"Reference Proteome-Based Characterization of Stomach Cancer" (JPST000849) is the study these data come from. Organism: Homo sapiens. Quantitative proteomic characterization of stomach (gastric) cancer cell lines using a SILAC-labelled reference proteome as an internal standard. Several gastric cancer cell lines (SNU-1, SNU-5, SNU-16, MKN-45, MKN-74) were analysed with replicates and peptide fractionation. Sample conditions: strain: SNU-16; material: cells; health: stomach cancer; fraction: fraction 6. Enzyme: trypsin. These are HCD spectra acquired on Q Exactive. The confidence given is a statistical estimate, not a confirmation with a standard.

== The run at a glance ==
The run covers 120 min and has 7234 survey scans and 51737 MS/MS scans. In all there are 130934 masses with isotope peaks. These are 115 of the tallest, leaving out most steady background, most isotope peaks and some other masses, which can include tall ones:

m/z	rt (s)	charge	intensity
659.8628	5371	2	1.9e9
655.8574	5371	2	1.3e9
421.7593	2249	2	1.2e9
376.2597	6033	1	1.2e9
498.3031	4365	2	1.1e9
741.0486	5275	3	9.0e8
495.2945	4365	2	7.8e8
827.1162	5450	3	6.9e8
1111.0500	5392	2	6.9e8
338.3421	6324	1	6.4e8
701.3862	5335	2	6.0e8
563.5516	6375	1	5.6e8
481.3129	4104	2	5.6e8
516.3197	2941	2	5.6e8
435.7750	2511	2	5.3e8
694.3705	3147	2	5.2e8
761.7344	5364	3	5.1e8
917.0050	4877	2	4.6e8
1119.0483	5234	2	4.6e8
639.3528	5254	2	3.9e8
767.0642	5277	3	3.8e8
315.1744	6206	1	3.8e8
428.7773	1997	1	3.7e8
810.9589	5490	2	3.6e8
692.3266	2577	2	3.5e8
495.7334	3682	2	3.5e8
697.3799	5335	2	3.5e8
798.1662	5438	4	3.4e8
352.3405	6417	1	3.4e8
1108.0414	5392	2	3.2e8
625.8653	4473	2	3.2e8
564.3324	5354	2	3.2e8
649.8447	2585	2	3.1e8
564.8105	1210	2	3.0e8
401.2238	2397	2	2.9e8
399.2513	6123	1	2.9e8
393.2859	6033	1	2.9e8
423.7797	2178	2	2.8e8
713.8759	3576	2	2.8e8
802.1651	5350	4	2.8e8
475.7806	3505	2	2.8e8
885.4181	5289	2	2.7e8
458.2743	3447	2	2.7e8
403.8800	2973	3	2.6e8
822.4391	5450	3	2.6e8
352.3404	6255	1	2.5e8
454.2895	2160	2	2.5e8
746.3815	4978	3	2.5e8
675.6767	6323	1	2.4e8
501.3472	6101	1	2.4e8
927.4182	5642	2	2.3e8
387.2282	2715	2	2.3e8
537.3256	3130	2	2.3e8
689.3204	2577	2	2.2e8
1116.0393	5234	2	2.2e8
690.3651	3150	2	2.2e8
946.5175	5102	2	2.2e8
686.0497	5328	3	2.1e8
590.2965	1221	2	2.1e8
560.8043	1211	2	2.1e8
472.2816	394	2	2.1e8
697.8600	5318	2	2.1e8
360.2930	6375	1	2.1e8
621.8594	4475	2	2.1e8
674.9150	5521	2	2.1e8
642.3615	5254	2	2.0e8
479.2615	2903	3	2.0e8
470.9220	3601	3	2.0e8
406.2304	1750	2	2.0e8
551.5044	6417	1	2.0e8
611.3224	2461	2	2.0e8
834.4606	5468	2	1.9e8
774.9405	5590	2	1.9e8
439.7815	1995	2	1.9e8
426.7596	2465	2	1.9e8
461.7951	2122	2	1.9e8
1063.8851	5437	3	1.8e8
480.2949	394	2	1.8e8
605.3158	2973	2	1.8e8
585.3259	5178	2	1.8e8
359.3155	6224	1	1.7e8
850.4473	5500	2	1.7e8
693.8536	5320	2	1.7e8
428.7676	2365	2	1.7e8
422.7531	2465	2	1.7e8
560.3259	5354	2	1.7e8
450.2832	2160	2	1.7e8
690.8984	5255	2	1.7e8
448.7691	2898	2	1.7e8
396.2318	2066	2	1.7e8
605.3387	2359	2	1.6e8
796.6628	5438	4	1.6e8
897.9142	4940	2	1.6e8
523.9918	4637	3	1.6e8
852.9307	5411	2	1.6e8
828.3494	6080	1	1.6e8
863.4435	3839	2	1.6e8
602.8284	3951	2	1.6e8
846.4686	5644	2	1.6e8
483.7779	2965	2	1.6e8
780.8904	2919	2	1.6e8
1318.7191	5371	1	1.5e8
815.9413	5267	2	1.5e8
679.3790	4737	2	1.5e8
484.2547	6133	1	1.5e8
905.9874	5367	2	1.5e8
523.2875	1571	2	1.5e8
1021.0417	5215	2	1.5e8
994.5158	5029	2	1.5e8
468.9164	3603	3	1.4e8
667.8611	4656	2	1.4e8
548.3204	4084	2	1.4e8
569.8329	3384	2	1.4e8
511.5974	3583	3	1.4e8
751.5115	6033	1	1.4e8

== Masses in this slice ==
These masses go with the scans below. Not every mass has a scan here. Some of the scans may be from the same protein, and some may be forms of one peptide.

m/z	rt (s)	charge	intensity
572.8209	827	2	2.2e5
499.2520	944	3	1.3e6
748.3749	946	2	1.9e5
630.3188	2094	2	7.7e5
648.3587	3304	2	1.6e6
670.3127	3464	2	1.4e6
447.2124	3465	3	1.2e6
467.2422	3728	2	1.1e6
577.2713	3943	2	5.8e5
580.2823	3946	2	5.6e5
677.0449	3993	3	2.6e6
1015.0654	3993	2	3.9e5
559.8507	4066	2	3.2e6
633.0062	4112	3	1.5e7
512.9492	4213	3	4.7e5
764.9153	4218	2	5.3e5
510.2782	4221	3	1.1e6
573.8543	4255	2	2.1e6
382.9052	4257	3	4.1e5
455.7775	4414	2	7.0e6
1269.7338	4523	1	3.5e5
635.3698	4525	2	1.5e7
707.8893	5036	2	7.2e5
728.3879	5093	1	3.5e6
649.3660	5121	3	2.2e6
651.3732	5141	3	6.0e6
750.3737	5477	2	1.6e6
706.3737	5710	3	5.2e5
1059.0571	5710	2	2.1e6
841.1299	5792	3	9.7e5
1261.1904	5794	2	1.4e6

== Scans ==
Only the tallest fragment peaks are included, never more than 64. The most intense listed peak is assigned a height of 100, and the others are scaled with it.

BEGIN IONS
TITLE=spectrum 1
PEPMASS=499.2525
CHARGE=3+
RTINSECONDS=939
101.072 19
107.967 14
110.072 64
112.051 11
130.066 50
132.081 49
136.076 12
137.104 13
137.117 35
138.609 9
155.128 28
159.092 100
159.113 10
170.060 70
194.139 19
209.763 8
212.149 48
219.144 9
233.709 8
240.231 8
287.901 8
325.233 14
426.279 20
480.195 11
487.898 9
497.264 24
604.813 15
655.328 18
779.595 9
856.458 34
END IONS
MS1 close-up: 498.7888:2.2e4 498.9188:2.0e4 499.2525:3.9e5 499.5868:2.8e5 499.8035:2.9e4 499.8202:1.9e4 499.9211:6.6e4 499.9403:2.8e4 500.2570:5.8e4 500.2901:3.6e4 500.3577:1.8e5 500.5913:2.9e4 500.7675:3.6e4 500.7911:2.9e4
Candidate sequences: {"WTSQHSNTQTLGK(+8)": "99%"}
Labelled peaks:
imm. W	159.092
imm. H	110.072
y(2)	212.149
y(1)-H2O	137.117
y(8)	856.458
y(1)	155.128
y(9) 2+	497.264
y(4)	426.279
imm. Q	101.072
y(2)-H2O	194.139
y(12) 2+	655.328
y(11) 2+	604.813
y(3)	325.233

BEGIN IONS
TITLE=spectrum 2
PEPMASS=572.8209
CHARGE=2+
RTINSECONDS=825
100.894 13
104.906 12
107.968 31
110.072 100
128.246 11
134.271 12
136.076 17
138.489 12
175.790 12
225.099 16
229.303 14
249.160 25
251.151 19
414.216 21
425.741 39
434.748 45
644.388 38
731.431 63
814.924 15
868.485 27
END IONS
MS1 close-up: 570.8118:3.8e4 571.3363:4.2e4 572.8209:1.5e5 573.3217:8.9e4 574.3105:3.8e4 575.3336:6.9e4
Candidate sequences: {"YIHSAGVVHR(+6)": "70%"}
Labelled peaks:
imm. H	110.072
y(7)	731.431
y(8) 2+	434.748
y(8)-H2O 2+	425.741
y(6)	644.388
y(8)	868.485
a(2)	249.160
b(3)	414.216
int IH	251.151
imm. Y	136.076
int HS	225.099

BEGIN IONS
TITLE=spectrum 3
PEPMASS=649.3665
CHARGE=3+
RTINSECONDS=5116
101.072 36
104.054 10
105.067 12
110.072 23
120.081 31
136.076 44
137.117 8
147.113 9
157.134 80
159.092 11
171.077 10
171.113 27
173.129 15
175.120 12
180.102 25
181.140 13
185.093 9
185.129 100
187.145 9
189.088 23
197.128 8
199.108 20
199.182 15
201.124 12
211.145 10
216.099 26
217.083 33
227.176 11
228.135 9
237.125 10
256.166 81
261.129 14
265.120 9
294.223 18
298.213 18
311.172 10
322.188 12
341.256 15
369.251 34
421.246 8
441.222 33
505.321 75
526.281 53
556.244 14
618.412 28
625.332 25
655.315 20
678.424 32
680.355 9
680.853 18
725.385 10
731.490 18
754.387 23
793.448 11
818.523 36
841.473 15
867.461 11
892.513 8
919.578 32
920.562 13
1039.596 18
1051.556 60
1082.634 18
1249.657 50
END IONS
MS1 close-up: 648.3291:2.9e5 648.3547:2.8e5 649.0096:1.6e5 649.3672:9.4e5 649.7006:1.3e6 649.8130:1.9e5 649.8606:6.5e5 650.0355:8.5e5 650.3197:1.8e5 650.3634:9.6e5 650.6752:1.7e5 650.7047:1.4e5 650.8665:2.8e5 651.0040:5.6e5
Candidate sequences: {"ALAILSQPTPSLVVDHER": "99%"}
Labelled peaks:
b(2)	185.129
b(3)	256.166
a(2)	157.134
y(9)	1051.556
y(9) 2+	526.281
y(11)	1249.657
imm. Q	101.072
b(4)	369.251
y(3)	441.222
int PT-CO	171.113
int SQ	216.099
y(11) 2+	625.332
y(6)	754.387
imm. H	110.072
int PT	199.108
y(5)	655.315
y(12)-NH3 2+	680.853
int LAI	298.213
a(4)	341.256
int LS-CO	173.129
int IL-CO	199.182
y(4)	556.244
int LS	201.124
y(1)	175.120
int IL	227.176
y(12)-H2O 2+	680.355
int PS	185.093

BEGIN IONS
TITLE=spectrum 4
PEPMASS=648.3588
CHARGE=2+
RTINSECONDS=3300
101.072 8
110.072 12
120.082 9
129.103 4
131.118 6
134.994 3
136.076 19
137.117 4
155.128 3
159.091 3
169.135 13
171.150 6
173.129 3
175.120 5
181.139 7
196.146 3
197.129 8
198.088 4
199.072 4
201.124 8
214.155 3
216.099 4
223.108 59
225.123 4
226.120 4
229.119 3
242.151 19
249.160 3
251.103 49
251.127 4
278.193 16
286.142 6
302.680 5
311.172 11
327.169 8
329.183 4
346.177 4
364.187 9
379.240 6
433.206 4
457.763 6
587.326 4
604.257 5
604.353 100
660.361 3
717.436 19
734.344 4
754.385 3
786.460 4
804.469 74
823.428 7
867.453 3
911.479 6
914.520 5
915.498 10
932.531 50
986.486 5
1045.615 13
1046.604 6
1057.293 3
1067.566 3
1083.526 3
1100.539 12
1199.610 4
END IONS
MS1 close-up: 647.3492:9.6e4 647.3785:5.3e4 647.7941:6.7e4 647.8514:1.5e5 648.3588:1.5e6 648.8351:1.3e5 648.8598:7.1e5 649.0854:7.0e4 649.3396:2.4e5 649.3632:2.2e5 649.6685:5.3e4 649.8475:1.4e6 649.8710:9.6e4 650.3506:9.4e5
Candidate sequences: {"SYIQSLPQTPR(+6)": "99%"}
Labelled peaks:
y(5)	604.353
y(7)	804.469
a(2)	223.108
y(8)	932.531
b(2)	251.103
imm. Y	136.076
int IQ	242.151
y(6)	717.436
y(2)	278.193
y(9)	1045.615
int IQS-H2O	311.172
y(8)-NH3	915.498
b(3)	364.187
imm. Q	101.072
int SL	201.124
int PQT	327.169
y(1)	181.139
y(8)-H2O 2+	457.763
y(3)	379.240
y(8)-H2O	914.520
y(5) 2+	302.680
int IQS	329.183
int PQ	226.120
y(7)-H2O	786.460
int QS	216.099
int QS-H2O	198.088
b(3)-H2O	346.177
y(5)-NH3	587.326
int SL-CO	173.129
int IQ-CO	214.155

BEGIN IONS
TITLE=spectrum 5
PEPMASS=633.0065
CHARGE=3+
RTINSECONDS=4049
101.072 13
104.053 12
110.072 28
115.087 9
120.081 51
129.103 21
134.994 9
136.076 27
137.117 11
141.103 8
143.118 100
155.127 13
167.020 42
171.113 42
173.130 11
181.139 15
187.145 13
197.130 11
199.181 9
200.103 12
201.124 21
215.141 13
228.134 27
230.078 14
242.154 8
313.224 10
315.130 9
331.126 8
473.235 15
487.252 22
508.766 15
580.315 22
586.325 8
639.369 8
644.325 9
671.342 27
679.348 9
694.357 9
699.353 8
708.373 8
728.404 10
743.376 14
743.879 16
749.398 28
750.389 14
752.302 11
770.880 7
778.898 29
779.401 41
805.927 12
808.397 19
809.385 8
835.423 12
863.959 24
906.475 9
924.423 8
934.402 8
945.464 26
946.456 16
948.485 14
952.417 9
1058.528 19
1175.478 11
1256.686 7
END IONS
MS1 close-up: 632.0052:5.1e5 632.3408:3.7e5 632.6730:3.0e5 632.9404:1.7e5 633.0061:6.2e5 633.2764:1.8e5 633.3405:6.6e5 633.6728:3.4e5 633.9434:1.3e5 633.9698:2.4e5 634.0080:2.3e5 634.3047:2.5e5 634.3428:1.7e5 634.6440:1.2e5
Candidate sequences: {"GIGLAAQDILHNNPSSQR(+6)": "99%"}
Labelled peaks:
a(2)	143.118
b(2)	171.113
y(14) 2+ 13C	779.401
y(14) 2+	778.898
imm. H	110.072
b(3)	228.134
y(8)	945.464
y(16) 2+	863.959
y(5)	580.315
y(7)	808.397
y(9)	1058.528
y(13) 2+ 13C	743.879
y(8) 2+	473.235
y(1)	181.139
y(13) 2+	743.376
imm. Q	101.072
int AQD	315.130
y(6)	694.357
y(10) 2+	586.325
b(8)-H2O	708.373
b(14)-NH3 2+	699.353

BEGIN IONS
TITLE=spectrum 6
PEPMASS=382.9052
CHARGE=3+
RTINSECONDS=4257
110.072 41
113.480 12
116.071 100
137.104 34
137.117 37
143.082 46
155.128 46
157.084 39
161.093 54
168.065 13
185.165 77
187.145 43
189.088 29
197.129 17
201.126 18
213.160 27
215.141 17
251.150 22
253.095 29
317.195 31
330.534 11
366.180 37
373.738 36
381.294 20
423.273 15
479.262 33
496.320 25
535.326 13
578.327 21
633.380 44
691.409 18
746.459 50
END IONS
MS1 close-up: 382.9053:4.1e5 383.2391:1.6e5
Candidate sequences: {"STLVLHDLLK(+8)": "99%"}
Labelled peaks:
a(2)	161.093
y(6)	746.459
y(1)	155.128
y(5)	633.380
imm. H	110.072
int LHD	366.180
y(1)-H2O	137.117
y(6) 2+	373.738
int LHDL	479.262
y(5) 2+	317.195
b(2)	189.088
y(4)	496.320
y(3)	381.294
y(7) 2+	423.273

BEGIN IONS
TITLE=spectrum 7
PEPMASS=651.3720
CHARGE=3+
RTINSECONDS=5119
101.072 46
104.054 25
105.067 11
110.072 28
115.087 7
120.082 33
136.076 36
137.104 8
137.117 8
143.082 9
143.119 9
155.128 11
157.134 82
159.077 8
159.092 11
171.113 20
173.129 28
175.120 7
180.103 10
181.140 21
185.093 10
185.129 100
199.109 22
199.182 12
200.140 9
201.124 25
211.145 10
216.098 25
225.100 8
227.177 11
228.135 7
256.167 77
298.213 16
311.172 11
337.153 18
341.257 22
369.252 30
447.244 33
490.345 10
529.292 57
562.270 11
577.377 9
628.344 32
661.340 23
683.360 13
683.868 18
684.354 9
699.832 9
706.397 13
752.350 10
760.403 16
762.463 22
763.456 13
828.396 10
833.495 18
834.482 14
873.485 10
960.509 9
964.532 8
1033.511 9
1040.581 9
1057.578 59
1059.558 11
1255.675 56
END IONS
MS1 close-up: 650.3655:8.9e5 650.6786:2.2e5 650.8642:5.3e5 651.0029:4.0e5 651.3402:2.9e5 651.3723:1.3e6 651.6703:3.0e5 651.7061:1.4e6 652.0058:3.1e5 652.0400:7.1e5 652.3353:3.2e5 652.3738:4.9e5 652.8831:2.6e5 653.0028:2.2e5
Relative to scan 3, the neutral mass is about 6.02 Da heavier. Recurring here: scan 3's b(2), b(3) and b(4). Shifted by that mass: that scan's y(1) to 181.140, y(3) to 447.244, y(4) to 562.270, y(5) to 661.340, y(6) to 760.403.
Candidate sequences: {"ALAILSQPTPSLVVDHER(+6)": "99%"}
Labelled peaks:
b(2)	185.129
a(2)	157.134
b(3)	256.167
y(9)	1057.578
y(9) 2+	529.292
y(11)	1255.675
imm. Q	101.072
y(3)	447.244
y(11) 2+	628.344
b(4)	369.252
imm. H	110.072
int LS-CO	173.129
int SQ	216.098
int LS	201.124
y(5)	661.340
int PT	199.109
a(4)	341.257
y(1)	181.140
int PT-CO	171.113
y(12)-NH3 2+	683.868
y(6)	760.403
int LAI	298.213
y(12)-H2O 2+	683.360
int IL-CO	199.182
int IL	227.177
y(4)	562.270
y(7)	873.485
int PS	185.093
y(8)	960.509

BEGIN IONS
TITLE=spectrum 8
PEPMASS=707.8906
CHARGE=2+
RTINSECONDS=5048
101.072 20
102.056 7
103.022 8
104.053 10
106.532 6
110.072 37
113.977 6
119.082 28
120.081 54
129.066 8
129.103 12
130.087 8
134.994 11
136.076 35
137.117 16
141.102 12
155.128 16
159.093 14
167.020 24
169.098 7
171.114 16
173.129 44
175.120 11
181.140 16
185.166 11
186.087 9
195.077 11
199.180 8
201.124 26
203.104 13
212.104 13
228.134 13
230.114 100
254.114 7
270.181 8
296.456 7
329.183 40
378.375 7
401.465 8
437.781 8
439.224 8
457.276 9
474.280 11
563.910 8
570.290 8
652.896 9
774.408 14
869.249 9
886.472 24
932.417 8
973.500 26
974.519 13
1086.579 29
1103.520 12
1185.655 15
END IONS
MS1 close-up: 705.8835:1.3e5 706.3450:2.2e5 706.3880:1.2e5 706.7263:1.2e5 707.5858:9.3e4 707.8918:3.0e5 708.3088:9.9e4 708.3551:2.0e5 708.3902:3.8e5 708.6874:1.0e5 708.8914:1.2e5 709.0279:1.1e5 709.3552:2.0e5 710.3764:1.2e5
Candidate sequences: {"TQVLSPDSLFTAK(+8)": "99%"}
Labelled peaks:
b(2)	230.114
imm. F	120.081
b(3)	329.183
y(10)	1086.579
y(9)	973.500
y(8)	886.472
imm. Q	101.072
y(1)-H2O	137.117
y(1)	155.128
y(11)	1185.655
b(2)-H2O	212.104
y(4)	474.280

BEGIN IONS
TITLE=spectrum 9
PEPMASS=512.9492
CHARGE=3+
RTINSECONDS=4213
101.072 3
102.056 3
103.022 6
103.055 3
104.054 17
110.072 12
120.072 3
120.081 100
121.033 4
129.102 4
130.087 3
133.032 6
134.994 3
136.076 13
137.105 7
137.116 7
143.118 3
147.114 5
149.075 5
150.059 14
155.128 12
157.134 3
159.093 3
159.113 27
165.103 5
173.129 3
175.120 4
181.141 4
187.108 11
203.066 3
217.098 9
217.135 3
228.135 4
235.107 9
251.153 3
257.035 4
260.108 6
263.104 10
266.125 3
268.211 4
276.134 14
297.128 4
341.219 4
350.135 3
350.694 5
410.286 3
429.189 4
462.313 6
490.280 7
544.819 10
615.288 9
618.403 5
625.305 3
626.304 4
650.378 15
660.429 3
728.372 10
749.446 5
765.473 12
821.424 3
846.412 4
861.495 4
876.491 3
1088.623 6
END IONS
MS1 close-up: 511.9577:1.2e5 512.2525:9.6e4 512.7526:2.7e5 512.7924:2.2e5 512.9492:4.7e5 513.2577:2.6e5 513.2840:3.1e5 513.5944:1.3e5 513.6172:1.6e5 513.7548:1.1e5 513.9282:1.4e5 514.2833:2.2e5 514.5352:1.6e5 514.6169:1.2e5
Candidate sequences: {"FDSVGGLSNHIAALK(+8)": "85%"}
Labelled peaks:
imm. F	120.081
imm. H	110.072
y(1)	155.128
y(11) 2+	544.819
b(2)	263.104
a(2)	235.107
y(1)-H2O	137.116
y(11)	1088.623
b(13)-H2O 2+	626.304
y(8)	861.495
y(2)	268.211
int GGL	228.135
y(6)	660.429
b(3)	350.135
y(4)	410.286

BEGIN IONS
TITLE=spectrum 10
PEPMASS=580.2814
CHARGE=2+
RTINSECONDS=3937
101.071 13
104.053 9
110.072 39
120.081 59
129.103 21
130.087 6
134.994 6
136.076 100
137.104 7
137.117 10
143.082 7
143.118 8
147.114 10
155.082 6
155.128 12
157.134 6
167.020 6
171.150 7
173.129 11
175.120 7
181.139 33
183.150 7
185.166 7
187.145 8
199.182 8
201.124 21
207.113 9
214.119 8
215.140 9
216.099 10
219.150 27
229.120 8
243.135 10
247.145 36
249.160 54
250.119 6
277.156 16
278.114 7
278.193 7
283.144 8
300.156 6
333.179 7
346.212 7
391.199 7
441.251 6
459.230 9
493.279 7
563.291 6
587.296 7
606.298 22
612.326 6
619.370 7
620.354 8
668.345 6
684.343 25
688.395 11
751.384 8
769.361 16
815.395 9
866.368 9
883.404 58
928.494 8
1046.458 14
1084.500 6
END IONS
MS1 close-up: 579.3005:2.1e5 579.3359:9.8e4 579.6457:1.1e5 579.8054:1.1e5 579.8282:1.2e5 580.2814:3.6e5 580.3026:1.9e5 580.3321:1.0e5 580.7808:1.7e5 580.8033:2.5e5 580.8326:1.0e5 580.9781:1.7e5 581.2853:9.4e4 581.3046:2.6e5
Candidate sequences: {"LYNYFYDR(+6)": "99%"}
Labelled peaks:
imm. Y	136.076
imm. F	120.081
y(6)	883.404
a(2)	249.160
y(1)	181.139
y(4)	606.298
b(2)	277.156
y(5)	769.361
y(3)	459.230
int YN	278.114
b(3)	391.199
int YN-CO	250.119

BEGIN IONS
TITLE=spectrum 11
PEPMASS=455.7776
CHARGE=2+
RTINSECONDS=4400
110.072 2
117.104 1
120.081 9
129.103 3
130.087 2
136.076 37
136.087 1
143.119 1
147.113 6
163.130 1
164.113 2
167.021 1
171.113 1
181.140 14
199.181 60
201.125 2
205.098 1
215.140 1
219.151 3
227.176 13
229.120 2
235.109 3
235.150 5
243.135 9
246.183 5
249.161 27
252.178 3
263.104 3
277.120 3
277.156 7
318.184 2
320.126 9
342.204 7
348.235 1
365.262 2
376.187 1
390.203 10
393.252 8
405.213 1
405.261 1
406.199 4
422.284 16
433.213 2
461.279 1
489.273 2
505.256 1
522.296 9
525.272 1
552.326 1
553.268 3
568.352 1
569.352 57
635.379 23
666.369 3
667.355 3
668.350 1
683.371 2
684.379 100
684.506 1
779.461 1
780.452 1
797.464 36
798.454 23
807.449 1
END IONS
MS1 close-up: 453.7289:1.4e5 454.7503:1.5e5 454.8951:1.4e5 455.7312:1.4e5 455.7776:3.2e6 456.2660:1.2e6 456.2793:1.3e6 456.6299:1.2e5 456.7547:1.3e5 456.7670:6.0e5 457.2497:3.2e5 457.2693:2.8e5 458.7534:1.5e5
Candidate sequences: {"ILDFGLAR(+6)": "90%"}
Labelled peaks:
y(6)	684.379
a(2)	199.181
y(5)	569.352
y(7)	797.464
y(4)	422.284
y(1)	181.140
b(2)	227.176
imm. F	120.081
int DFG	320.126
b(3)	342.204
y(2)-NH3	235.150
int DF-CO	235.109
y(6)-NH3	667.355
int DF	263.104
y(2)	252.178
y(6)-H2O	666.369
int LDFG	433.213
int LD	229.120
y(3)	365.262
y(1)-NH3	164.113
b(4)	489.273
int FGL	318.184
int LD-CO	201.125
int LDF	376.187
y(4)-NH3	405.261
y(3)-NH3	348.235
y(1)-H2O	163.130
a(4)	461.279
y(7)-H2O	779.461
y(5)-NH3	552.326
int GL	171.113
int GL-CO	143.119
int FG	205.098

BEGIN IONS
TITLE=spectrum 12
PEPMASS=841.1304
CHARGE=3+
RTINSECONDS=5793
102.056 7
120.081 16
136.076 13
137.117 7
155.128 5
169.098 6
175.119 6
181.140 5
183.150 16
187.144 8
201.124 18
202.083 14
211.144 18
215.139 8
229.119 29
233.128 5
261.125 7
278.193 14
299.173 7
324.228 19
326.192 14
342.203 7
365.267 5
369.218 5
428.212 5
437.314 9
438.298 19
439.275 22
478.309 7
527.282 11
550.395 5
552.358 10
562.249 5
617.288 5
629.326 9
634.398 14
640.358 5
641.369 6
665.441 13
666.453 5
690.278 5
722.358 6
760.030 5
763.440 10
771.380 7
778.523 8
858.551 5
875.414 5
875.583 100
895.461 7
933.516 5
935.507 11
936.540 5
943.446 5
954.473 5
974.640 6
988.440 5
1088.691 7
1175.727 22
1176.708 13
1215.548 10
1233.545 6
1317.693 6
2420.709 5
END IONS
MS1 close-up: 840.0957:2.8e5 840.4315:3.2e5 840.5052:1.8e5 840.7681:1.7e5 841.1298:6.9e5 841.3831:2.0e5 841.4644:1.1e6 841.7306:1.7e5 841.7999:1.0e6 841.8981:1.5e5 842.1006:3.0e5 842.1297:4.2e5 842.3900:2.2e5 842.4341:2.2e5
Candidate sequences: {"VELNALM(ox)TDETISNVPILILGNK(+8)": "99%"}
Labelled peaks:
y(8)	875.583
b(2)	229.119
y(4)	439.275
y(11)	1175.727
int PIL	324.228
y(8) 2+	438.298
a(2)	201.124
int PI	211.144
int PI-CO	183.150
int SN	202.083
y(3)	326.192
y(6)	665.441
b(5)	527.282
b(11)-H2O	1215.548
y(5)	552.358
int PILI	437.314
y(7)	778.523
int TI	215.139
int TI-CO	187.144
int LNA	299.173
b(3)	342.203
y(1)-H2O	137.117
y(10)	1088.691
imm. E	102.056
int LM(ox)	261.125
b(11)	1233.545
y(9)	974.640
y(1)	155.128
b(6)	640.358
y(8)-NH3	858.551
int PILIL	550.395
int ELNA	428.212

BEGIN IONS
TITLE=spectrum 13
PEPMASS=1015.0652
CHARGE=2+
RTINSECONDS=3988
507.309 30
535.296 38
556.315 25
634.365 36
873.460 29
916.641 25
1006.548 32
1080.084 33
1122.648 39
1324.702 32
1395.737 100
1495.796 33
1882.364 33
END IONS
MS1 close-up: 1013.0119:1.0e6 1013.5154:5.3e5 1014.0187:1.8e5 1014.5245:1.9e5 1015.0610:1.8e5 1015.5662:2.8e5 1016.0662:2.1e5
Candidate sequences: {"LVANHVASDISLTGGSVVQR(+6)": "90%"}
Labelled peaks:
y(14)	1395.737
y(11)	1122.648
b(5)	535.296
b(6)	634.365
y(13)	1324.702
precursor-NH3 2+	1006.548
y(17) 2+	873.460

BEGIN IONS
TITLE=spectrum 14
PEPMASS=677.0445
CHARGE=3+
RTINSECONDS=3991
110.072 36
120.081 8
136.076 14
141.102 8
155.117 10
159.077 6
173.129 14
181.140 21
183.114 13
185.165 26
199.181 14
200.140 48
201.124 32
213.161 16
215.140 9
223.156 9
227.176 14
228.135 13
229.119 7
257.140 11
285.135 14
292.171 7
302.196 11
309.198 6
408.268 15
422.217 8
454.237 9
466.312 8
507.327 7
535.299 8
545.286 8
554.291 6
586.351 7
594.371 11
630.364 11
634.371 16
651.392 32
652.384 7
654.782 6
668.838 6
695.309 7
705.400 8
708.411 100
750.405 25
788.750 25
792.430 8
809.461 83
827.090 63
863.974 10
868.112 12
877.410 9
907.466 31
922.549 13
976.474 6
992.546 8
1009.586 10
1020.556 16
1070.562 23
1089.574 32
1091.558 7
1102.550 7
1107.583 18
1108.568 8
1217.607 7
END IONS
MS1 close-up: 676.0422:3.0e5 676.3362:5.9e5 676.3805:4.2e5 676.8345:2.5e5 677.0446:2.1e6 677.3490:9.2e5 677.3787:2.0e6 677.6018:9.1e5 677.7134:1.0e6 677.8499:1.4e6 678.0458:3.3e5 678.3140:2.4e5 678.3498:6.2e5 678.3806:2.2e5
Candidate sequences: {"LVANHVASDISLTGGSVVQR(+6)": "99%"}
Labelled peaks:
y(7)	708.411
y(8)	809.461
int VQ-CO	200.140
imm. H	110.072
int IS	201.124
b(11)-H2O	1089.574
y(6)	651.392
b(9)	907.466
a(2)	185.165
y(1)	181.140
b(11)	1107.583
b(6)	634.371
b(2)	213.161
b(10)	1020.556
y(3)	408.268
int IS-CO	173.129
int IS-H2O	183.114
int VQ	228.135
y(9)	922.549
y(5)	594.371
y(10)	1009.586
b(9) 2+	454.237
int LT	215.140
b(11)-H2O 2+	545.286
b(5)	535.299
b(7)	705.400
b(8)	792.430
y(10)-NH3	992.546
int VANH	422.217
y(2)-NH3	292.171
int DI	229.119
int AS	159.077
b(11) 2+	554.291
y(2)	309.198

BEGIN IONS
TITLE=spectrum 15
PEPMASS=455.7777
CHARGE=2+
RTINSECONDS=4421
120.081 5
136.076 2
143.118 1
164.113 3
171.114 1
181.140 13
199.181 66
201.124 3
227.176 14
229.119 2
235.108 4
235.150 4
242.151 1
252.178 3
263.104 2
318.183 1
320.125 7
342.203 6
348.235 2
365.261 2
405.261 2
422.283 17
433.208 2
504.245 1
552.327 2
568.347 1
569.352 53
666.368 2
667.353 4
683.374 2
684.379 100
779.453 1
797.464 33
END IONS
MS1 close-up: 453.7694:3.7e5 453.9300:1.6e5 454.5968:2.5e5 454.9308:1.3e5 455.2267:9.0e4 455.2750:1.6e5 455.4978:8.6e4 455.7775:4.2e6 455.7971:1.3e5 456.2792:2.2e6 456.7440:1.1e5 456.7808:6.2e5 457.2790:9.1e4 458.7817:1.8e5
The same precursor as scan 11 and at about the same time. Recurring here: scan 11's b(3), y(1), y(2), y(3), y(4), y(5), y(6) and y(7).
Candidate sequences: {"ILDFGLAR(+6)": "90%"}
Labelled peaks:
y(6)	684.379
a(2)	199.181
y(5)	569.352
y(7)	797.464
y(4)	422.283
b(2)	227.176
y(1)	181.140
int DFG	320.125
b(3)	342.203
imm. F	120.081
y(6)-NH3	667.353
y(2)-NH3	235.150
int DF-CO	235.108
y(2)	252.178
y(1)-NH3	164.113
int LD-CO	201.124
int LD	229.119
y(4)-NH3	405.261
int LDFG	433.208
int DF	263.104
y(3)	365.261
y(5)-NH3	552.327
y(6)-H2O	666.368
y(3)-NH3	348.235
int GL-CO	143.118
y(7)-H2O	779.453
int GL	171.114
int FGL	318.183
int GLA	242.151

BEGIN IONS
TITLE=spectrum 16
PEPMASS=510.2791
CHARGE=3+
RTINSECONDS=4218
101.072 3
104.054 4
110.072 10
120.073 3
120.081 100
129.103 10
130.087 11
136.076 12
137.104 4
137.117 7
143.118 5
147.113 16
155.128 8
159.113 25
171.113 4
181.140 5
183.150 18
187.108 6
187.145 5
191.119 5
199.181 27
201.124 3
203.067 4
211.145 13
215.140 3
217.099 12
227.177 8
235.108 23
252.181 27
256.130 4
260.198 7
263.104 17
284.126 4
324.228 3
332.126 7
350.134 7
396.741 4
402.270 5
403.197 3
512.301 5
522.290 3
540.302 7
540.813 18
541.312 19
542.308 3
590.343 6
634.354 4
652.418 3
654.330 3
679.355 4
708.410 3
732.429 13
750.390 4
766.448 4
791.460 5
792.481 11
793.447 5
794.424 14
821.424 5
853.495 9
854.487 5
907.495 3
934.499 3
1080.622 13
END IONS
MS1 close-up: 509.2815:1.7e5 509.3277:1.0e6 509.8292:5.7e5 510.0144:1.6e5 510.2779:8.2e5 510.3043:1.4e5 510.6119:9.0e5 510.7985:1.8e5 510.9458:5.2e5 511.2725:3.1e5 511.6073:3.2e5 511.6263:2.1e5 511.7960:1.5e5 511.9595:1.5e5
Against scan 9, this peptide measures about 8.01 Da lighter. Shared peaks include scan 9's b(2) and b(3). Moved by the same mass: scan 9's y(1) to 147.113, y(2) to 260.198, y(4) to 402.270, y(6) to 652.418, y(8) to 853.495.
Candidate sequences: {"FDSVGGLSNHIAALK": "99%"}
Labelled peaks:
imm. F	120.081
int SV-CO	159.113
a(2)	235.108
y(11) 2+ 13C	541.312
y(11) 2+	540.813
b(2)	263.104
y(1)	147.113
y(11)	1080.622
y(1)-NH3	130.087
y(1)-H2O	129.103
imm. H	110.072
y(8)	853.495
b(3)-H2O	332.126
b(3)	350.134
y(2)	260.198
y(12) 2+	590.343
int SV	187.108
y(4)	402.270
int GL-CO	143.118
y(10) 2+	512.301
int DS	203.067
y(7)	766.448
int GL	171.113
int LS	201.124
y(6)	652.418

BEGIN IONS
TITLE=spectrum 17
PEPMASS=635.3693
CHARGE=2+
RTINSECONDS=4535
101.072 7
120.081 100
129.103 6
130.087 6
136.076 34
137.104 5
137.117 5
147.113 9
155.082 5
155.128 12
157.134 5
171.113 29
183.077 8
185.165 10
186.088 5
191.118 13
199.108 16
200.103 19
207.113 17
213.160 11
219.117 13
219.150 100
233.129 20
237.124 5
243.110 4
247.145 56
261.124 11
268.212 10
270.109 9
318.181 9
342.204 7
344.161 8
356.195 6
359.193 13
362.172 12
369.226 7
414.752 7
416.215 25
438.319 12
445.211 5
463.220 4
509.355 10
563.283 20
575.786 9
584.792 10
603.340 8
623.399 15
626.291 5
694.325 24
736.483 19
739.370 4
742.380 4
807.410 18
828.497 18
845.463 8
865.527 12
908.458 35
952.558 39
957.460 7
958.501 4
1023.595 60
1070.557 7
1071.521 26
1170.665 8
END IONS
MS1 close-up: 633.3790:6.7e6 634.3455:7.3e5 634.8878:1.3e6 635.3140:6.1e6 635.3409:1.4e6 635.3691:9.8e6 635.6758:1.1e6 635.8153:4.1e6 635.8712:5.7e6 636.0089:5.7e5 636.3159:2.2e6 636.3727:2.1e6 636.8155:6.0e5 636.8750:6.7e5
Candidate sequences: {"VFASELNAGIIK(+8)": "99%"}
Labelled peaks:
imm. F	120.081
a(2)	219.150
y(10)	1023.595
b(2)	247.145
y(9)	952.558
int GI	171.113
y(7)	736.483
y(6)	623.399
y(1)	155.128
y(4)	438.319
y(8)	865.527
y(2)	268.212
y(5)	509.355
b(3)	318.181
y(11)	1170.665
int LNAG	356.195
y(1)-H2O	137.117
int NA	186.088
int NAG	243.110

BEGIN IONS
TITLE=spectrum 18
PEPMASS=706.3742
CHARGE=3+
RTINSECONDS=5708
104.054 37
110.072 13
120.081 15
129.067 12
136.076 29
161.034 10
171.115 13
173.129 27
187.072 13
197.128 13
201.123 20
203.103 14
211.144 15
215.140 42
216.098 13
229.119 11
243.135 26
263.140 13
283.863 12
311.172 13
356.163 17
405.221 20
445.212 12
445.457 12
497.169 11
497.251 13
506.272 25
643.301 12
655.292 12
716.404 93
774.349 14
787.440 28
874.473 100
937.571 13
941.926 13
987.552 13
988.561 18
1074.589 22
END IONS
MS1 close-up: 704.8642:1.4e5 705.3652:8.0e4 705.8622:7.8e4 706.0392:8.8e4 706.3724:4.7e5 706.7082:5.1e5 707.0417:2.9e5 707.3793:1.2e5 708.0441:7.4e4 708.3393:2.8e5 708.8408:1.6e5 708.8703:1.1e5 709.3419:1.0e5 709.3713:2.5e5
Candidate sequences: {"ELMGEEILGASLSAPLTSYK(+8)": "90%"}
Labelled peaks:
y(8)	874.473
y(6)	716.404
a(2)	215.140
imm. M	104.054
imm. Y	136.076
y(7)	787.440
int SL-CO	173.129
b(2)	243.135
y(4)	506.272
y(10)	1074.589
int SL	201.123
y(3)	405.221
b(3)-H2O	356.163
int PL	211.144
y(9)	987.552
int GE	187.072
int GAS	216.098

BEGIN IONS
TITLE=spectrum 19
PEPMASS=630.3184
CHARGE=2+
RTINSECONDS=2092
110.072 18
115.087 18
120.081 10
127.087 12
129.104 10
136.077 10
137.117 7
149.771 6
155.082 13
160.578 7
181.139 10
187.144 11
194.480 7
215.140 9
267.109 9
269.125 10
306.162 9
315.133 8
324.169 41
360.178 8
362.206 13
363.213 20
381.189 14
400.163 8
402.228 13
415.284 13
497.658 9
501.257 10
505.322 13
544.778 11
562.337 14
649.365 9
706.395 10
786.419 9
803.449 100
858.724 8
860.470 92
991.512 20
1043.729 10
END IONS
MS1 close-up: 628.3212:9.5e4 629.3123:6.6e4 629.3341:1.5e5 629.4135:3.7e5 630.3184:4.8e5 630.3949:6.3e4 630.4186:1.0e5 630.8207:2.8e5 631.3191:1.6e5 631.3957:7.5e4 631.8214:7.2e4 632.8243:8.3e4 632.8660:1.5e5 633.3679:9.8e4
Candidate sequences: {"GGGPMGPGSGPNLR(+6)": "99%"}
Labelled peaks:
y(8)	803.449
y(9)	860.470
y(10)	991.512
y(5)	562.337
y(4)	505.322
y(8) 2+	402.228
int GP	155.082
int GP-CO	127.087
y(11) 2+	544.778
y(1)	181.139
b(4)	269.125
y(7)	706.395
y(6)	649.365
y(8)-NH3	786.419
b(5)	400.163

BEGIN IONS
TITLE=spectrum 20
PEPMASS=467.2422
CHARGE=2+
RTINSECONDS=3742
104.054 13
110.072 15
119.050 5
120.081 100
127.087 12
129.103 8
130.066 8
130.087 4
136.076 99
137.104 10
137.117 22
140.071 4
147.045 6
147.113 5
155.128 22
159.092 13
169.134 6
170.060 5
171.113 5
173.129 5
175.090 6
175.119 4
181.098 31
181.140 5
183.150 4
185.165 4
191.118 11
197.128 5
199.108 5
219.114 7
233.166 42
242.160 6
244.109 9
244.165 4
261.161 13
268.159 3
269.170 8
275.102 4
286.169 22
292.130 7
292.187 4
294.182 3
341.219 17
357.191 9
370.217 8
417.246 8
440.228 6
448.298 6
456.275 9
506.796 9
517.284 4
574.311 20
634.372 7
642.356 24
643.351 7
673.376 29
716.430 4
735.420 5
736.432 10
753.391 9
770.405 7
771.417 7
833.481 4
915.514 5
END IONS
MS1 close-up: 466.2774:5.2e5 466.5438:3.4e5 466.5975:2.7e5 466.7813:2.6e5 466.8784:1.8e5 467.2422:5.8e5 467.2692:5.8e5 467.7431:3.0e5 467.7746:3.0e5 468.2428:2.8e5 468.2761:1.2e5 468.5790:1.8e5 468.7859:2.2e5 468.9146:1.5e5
Candidate sequences: {"YQWGIMK(+8)": "99%"}
Labelled peaks:
imm. Y	136.076
y(5)	642.356
y(1)-H2O	137.117
y(2)	286.169
y(1)	155.128
imm. M	104.054
imm. W	159.092
int WGI	357.191
y(6)-NH3	753.391
y(4)	456.275
b(2)	292.130
b(2)-NH3	275.102
y(2)-H2O	268.159

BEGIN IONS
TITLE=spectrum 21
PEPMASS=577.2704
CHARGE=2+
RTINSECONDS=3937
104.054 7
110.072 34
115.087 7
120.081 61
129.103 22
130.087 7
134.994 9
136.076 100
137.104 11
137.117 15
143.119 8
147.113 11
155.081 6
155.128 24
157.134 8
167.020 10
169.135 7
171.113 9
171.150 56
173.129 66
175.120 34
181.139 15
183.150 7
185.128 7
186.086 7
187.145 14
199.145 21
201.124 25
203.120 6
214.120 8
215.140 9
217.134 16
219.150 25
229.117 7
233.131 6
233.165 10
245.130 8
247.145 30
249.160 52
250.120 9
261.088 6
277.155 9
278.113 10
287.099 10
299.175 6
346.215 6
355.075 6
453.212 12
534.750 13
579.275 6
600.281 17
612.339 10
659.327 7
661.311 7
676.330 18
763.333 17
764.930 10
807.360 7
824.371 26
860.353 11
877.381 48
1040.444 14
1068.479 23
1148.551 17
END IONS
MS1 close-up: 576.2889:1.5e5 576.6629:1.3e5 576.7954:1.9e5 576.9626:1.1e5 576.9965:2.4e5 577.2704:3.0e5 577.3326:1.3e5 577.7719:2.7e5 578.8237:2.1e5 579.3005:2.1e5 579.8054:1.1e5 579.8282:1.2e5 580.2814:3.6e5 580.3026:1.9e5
Relative to scan 10, the neutral mass is about 6.02 Da lighter. Shared peaks include scan 10's b(2). Shifted by that mass: that scan's y(1) to 175.120, y(3) to 453.212, y(4) to 600.281, y(5) to 763.333, y(6) to 877.381.
Candidate sequences: {"LYNYFYDR": "99%"}
Labelled peaks:
imm. Y	136.076
imm. F	120.081
a(2)	249.160
y(6)	877.381
y(1)	175.120
y(4)	600.281
y(5)	763.333
y(7)	1040.444
y(3)	453.212
y(6)-NH3	860.353
b(2)	277.155

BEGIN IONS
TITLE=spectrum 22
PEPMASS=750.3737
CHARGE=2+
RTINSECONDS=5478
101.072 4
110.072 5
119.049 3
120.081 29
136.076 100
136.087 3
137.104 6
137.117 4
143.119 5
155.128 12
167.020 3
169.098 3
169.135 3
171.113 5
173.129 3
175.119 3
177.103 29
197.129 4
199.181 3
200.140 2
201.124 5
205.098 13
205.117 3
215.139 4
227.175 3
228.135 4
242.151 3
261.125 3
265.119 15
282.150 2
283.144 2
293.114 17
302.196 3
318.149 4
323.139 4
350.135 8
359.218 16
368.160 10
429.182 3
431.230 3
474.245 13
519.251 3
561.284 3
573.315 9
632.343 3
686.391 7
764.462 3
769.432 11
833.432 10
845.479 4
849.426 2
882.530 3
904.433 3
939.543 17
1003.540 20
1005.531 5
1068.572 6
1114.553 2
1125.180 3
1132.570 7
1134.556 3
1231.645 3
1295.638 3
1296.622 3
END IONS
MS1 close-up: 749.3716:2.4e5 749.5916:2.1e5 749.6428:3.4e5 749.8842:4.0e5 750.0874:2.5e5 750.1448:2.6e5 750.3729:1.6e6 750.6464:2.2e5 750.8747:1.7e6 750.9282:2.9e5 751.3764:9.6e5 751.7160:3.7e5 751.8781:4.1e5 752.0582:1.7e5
Candidate sequences: {"GFYEGIM(ox)LVDGFK(+8)": "99%"}
Labelled peaks:
imm. Y	136.076
a(2)	177.103
imm. F	120.081
y(9)	1003.540
int YE	293.114
y(9)-CH4SO	939.543
y(3)	359.218
int YE-CO	265.119
b(2)	205.098
y(4)	474.245
y(1)	155.128
y(7)-CH4SO	769.432
y(7)	833.432
b(3)	368.160
y(5)	573.315
int YEG	350.135
y(6)	686.391
int GI	171.113
int GI-CO	143.119
int GIM(ox)	318.149
y(1)-H2O	137.117
y(11)	1295.638
int IM(ox)	261.125
y(2)	302.196
y(11)-CH4SO	1231.645
b(11)-CH4SO	1134.556
int GIM(ox)L	431.230

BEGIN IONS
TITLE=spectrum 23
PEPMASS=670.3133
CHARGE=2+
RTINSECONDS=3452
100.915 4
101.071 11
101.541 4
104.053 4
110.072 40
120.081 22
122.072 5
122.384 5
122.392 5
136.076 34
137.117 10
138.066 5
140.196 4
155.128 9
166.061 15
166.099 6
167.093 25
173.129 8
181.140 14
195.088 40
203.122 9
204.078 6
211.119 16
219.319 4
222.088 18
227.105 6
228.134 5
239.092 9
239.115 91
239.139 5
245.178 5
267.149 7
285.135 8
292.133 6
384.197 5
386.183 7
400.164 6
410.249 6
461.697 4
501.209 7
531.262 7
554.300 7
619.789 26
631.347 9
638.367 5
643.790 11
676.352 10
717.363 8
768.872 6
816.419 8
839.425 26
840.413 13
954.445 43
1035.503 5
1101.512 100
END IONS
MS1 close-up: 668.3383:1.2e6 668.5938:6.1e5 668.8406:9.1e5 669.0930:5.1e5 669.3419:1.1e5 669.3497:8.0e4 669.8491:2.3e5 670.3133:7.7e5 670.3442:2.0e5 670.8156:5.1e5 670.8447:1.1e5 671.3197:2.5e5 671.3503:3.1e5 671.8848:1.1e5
Candidate sequences: {"THFDYQFGYR(+6)": "99%"}
Labelled peaks:
y(8)	1101.512
b(2)	239.115
y(7)	954.445
imm. H	110.072
imm. Y	136.076
y(9) 2+	619.789
imm. F	120.081
a(2)	211.119
y(1)	181.140
imm. Q	101.071
y(5)	676.352
int HF	285.135
b(3)	386.183
y(4)-NH3	531.262
b(4)	501.209
int HFD	400.164
y(3)-NH3	384.197

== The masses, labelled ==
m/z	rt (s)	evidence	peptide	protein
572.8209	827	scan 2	YIHSAGVVHR(+6) (uncertain)	MAPK13, if the peptide is right
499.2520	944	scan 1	WTSQHSNTQTLGK(+8)	LARP1
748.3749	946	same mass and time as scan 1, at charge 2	WTSQHSNTQTLGK(+8)	LARP1
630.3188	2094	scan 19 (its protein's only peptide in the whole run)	GGGPMGPGSGPNLR(+6)	DERPC (rests on one peptide)
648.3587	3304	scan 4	SYIQSLPQTPR(+6)	MAPK13
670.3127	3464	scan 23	THFDYQFGYR(+6)	LARP1
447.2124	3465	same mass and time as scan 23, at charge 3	THFDYQFGYR(+6)	LARP1
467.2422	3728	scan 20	YQWGIMK(+8)	LARS1
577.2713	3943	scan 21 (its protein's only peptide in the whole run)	LYNYFYDR	AURKB (rests on one peptide)
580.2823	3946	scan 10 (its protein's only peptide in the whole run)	LYNYFYDR(+6)	AURKB (rests on one peptide)
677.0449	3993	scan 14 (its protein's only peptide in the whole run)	LVANHVASDISLTGGSVVQR(+6)	SEL1L (rests on one peptide)
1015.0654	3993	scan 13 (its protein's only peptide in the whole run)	LVANHVASDISLTGGSVVQR(+6)	SEL1L (rests on one peptide)
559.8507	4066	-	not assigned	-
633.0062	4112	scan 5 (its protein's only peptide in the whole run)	GIGLAAQDILHNNPSSQR(+6)	NIPA1 (rests on one peptide)
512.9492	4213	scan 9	FDSVGGLSNHIAALK(+8)	ATAD2
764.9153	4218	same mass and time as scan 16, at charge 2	FDSVGGLSNHIAALK	ATAD2
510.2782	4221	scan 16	FDSVGGLSNHIAALK	ATAD2
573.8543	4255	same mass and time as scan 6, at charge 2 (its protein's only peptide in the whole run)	STLVLHDLLK(+8)	ABR (or a close relative) (rests on one peptide)
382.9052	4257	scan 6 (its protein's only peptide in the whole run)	STLVLHDLLK(+8)	ABR (or a close relative) (rests on one peptide)
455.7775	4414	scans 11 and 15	ILDFGLAR(+6)	MAPK13 (or a close relative)
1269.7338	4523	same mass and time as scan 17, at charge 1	VFASELNAGIIK(+8)	LARS1
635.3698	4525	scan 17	VFASELNAGIIK(+8)	LARS1
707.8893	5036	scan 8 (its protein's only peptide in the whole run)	TQVLSPDSLFTAK(+8)	AFDN (rests on one peptide)
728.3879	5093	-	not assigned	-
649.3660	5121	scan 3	ALAILSQPTPSLVVDHER	ATAD2
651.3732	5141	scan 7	ALAILSQPTPSLVVDHER(+6)	ATAD2
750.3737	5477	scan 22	GFYEGIM(ox)LVDGFK(+8)	LARS1
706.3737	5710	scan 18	ELMGEEILGASLSAPLTSYK(+8)	LARS1
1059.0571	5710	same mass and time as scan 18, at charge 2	ELMGEEILGASLSAPLTSYK(+8)	LARS1
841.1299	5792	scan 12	VELNALM(ox)TDETISNVPILILGNK(+8)	SAR1A
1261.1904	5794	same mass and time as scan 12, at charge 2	VELNALM(ox)TDETISNVPILILGNK(+8)	SAR1A

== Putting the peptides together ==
- Scans 1 and 23: 2 peptides of La-related protein 1 (LARP1, Q6PKG0). These scans cover residues 357-366 and 1084-1096 of its 1096 residues.
- Scans 3, 7, 9 and 16: 2 peptides of ATPase family AAA domain-containing protein 2 (ATAD2, Q6PL18). These scans cover residues 425-439 and 1315-1332 of its 1390 residues.
- Scans 4, 11 and 15: 2 peptides of Mitogen-activated protein kinase 13 (MAPK13, O15264). These scans cover residues 166-173 and 257-267 of its 365 residues. 1 of the peptides could also come from a close relative. Scan 2 may belong here too.
- Scans 17, 18, 20 and 22: 4 peptides of Leucine--tRNA ligase, cytoplasmic (LARS1, Q9P2J5). These scans cover residues 156-162, 351-370, 471-483 and 796-807 of its 1176 residues.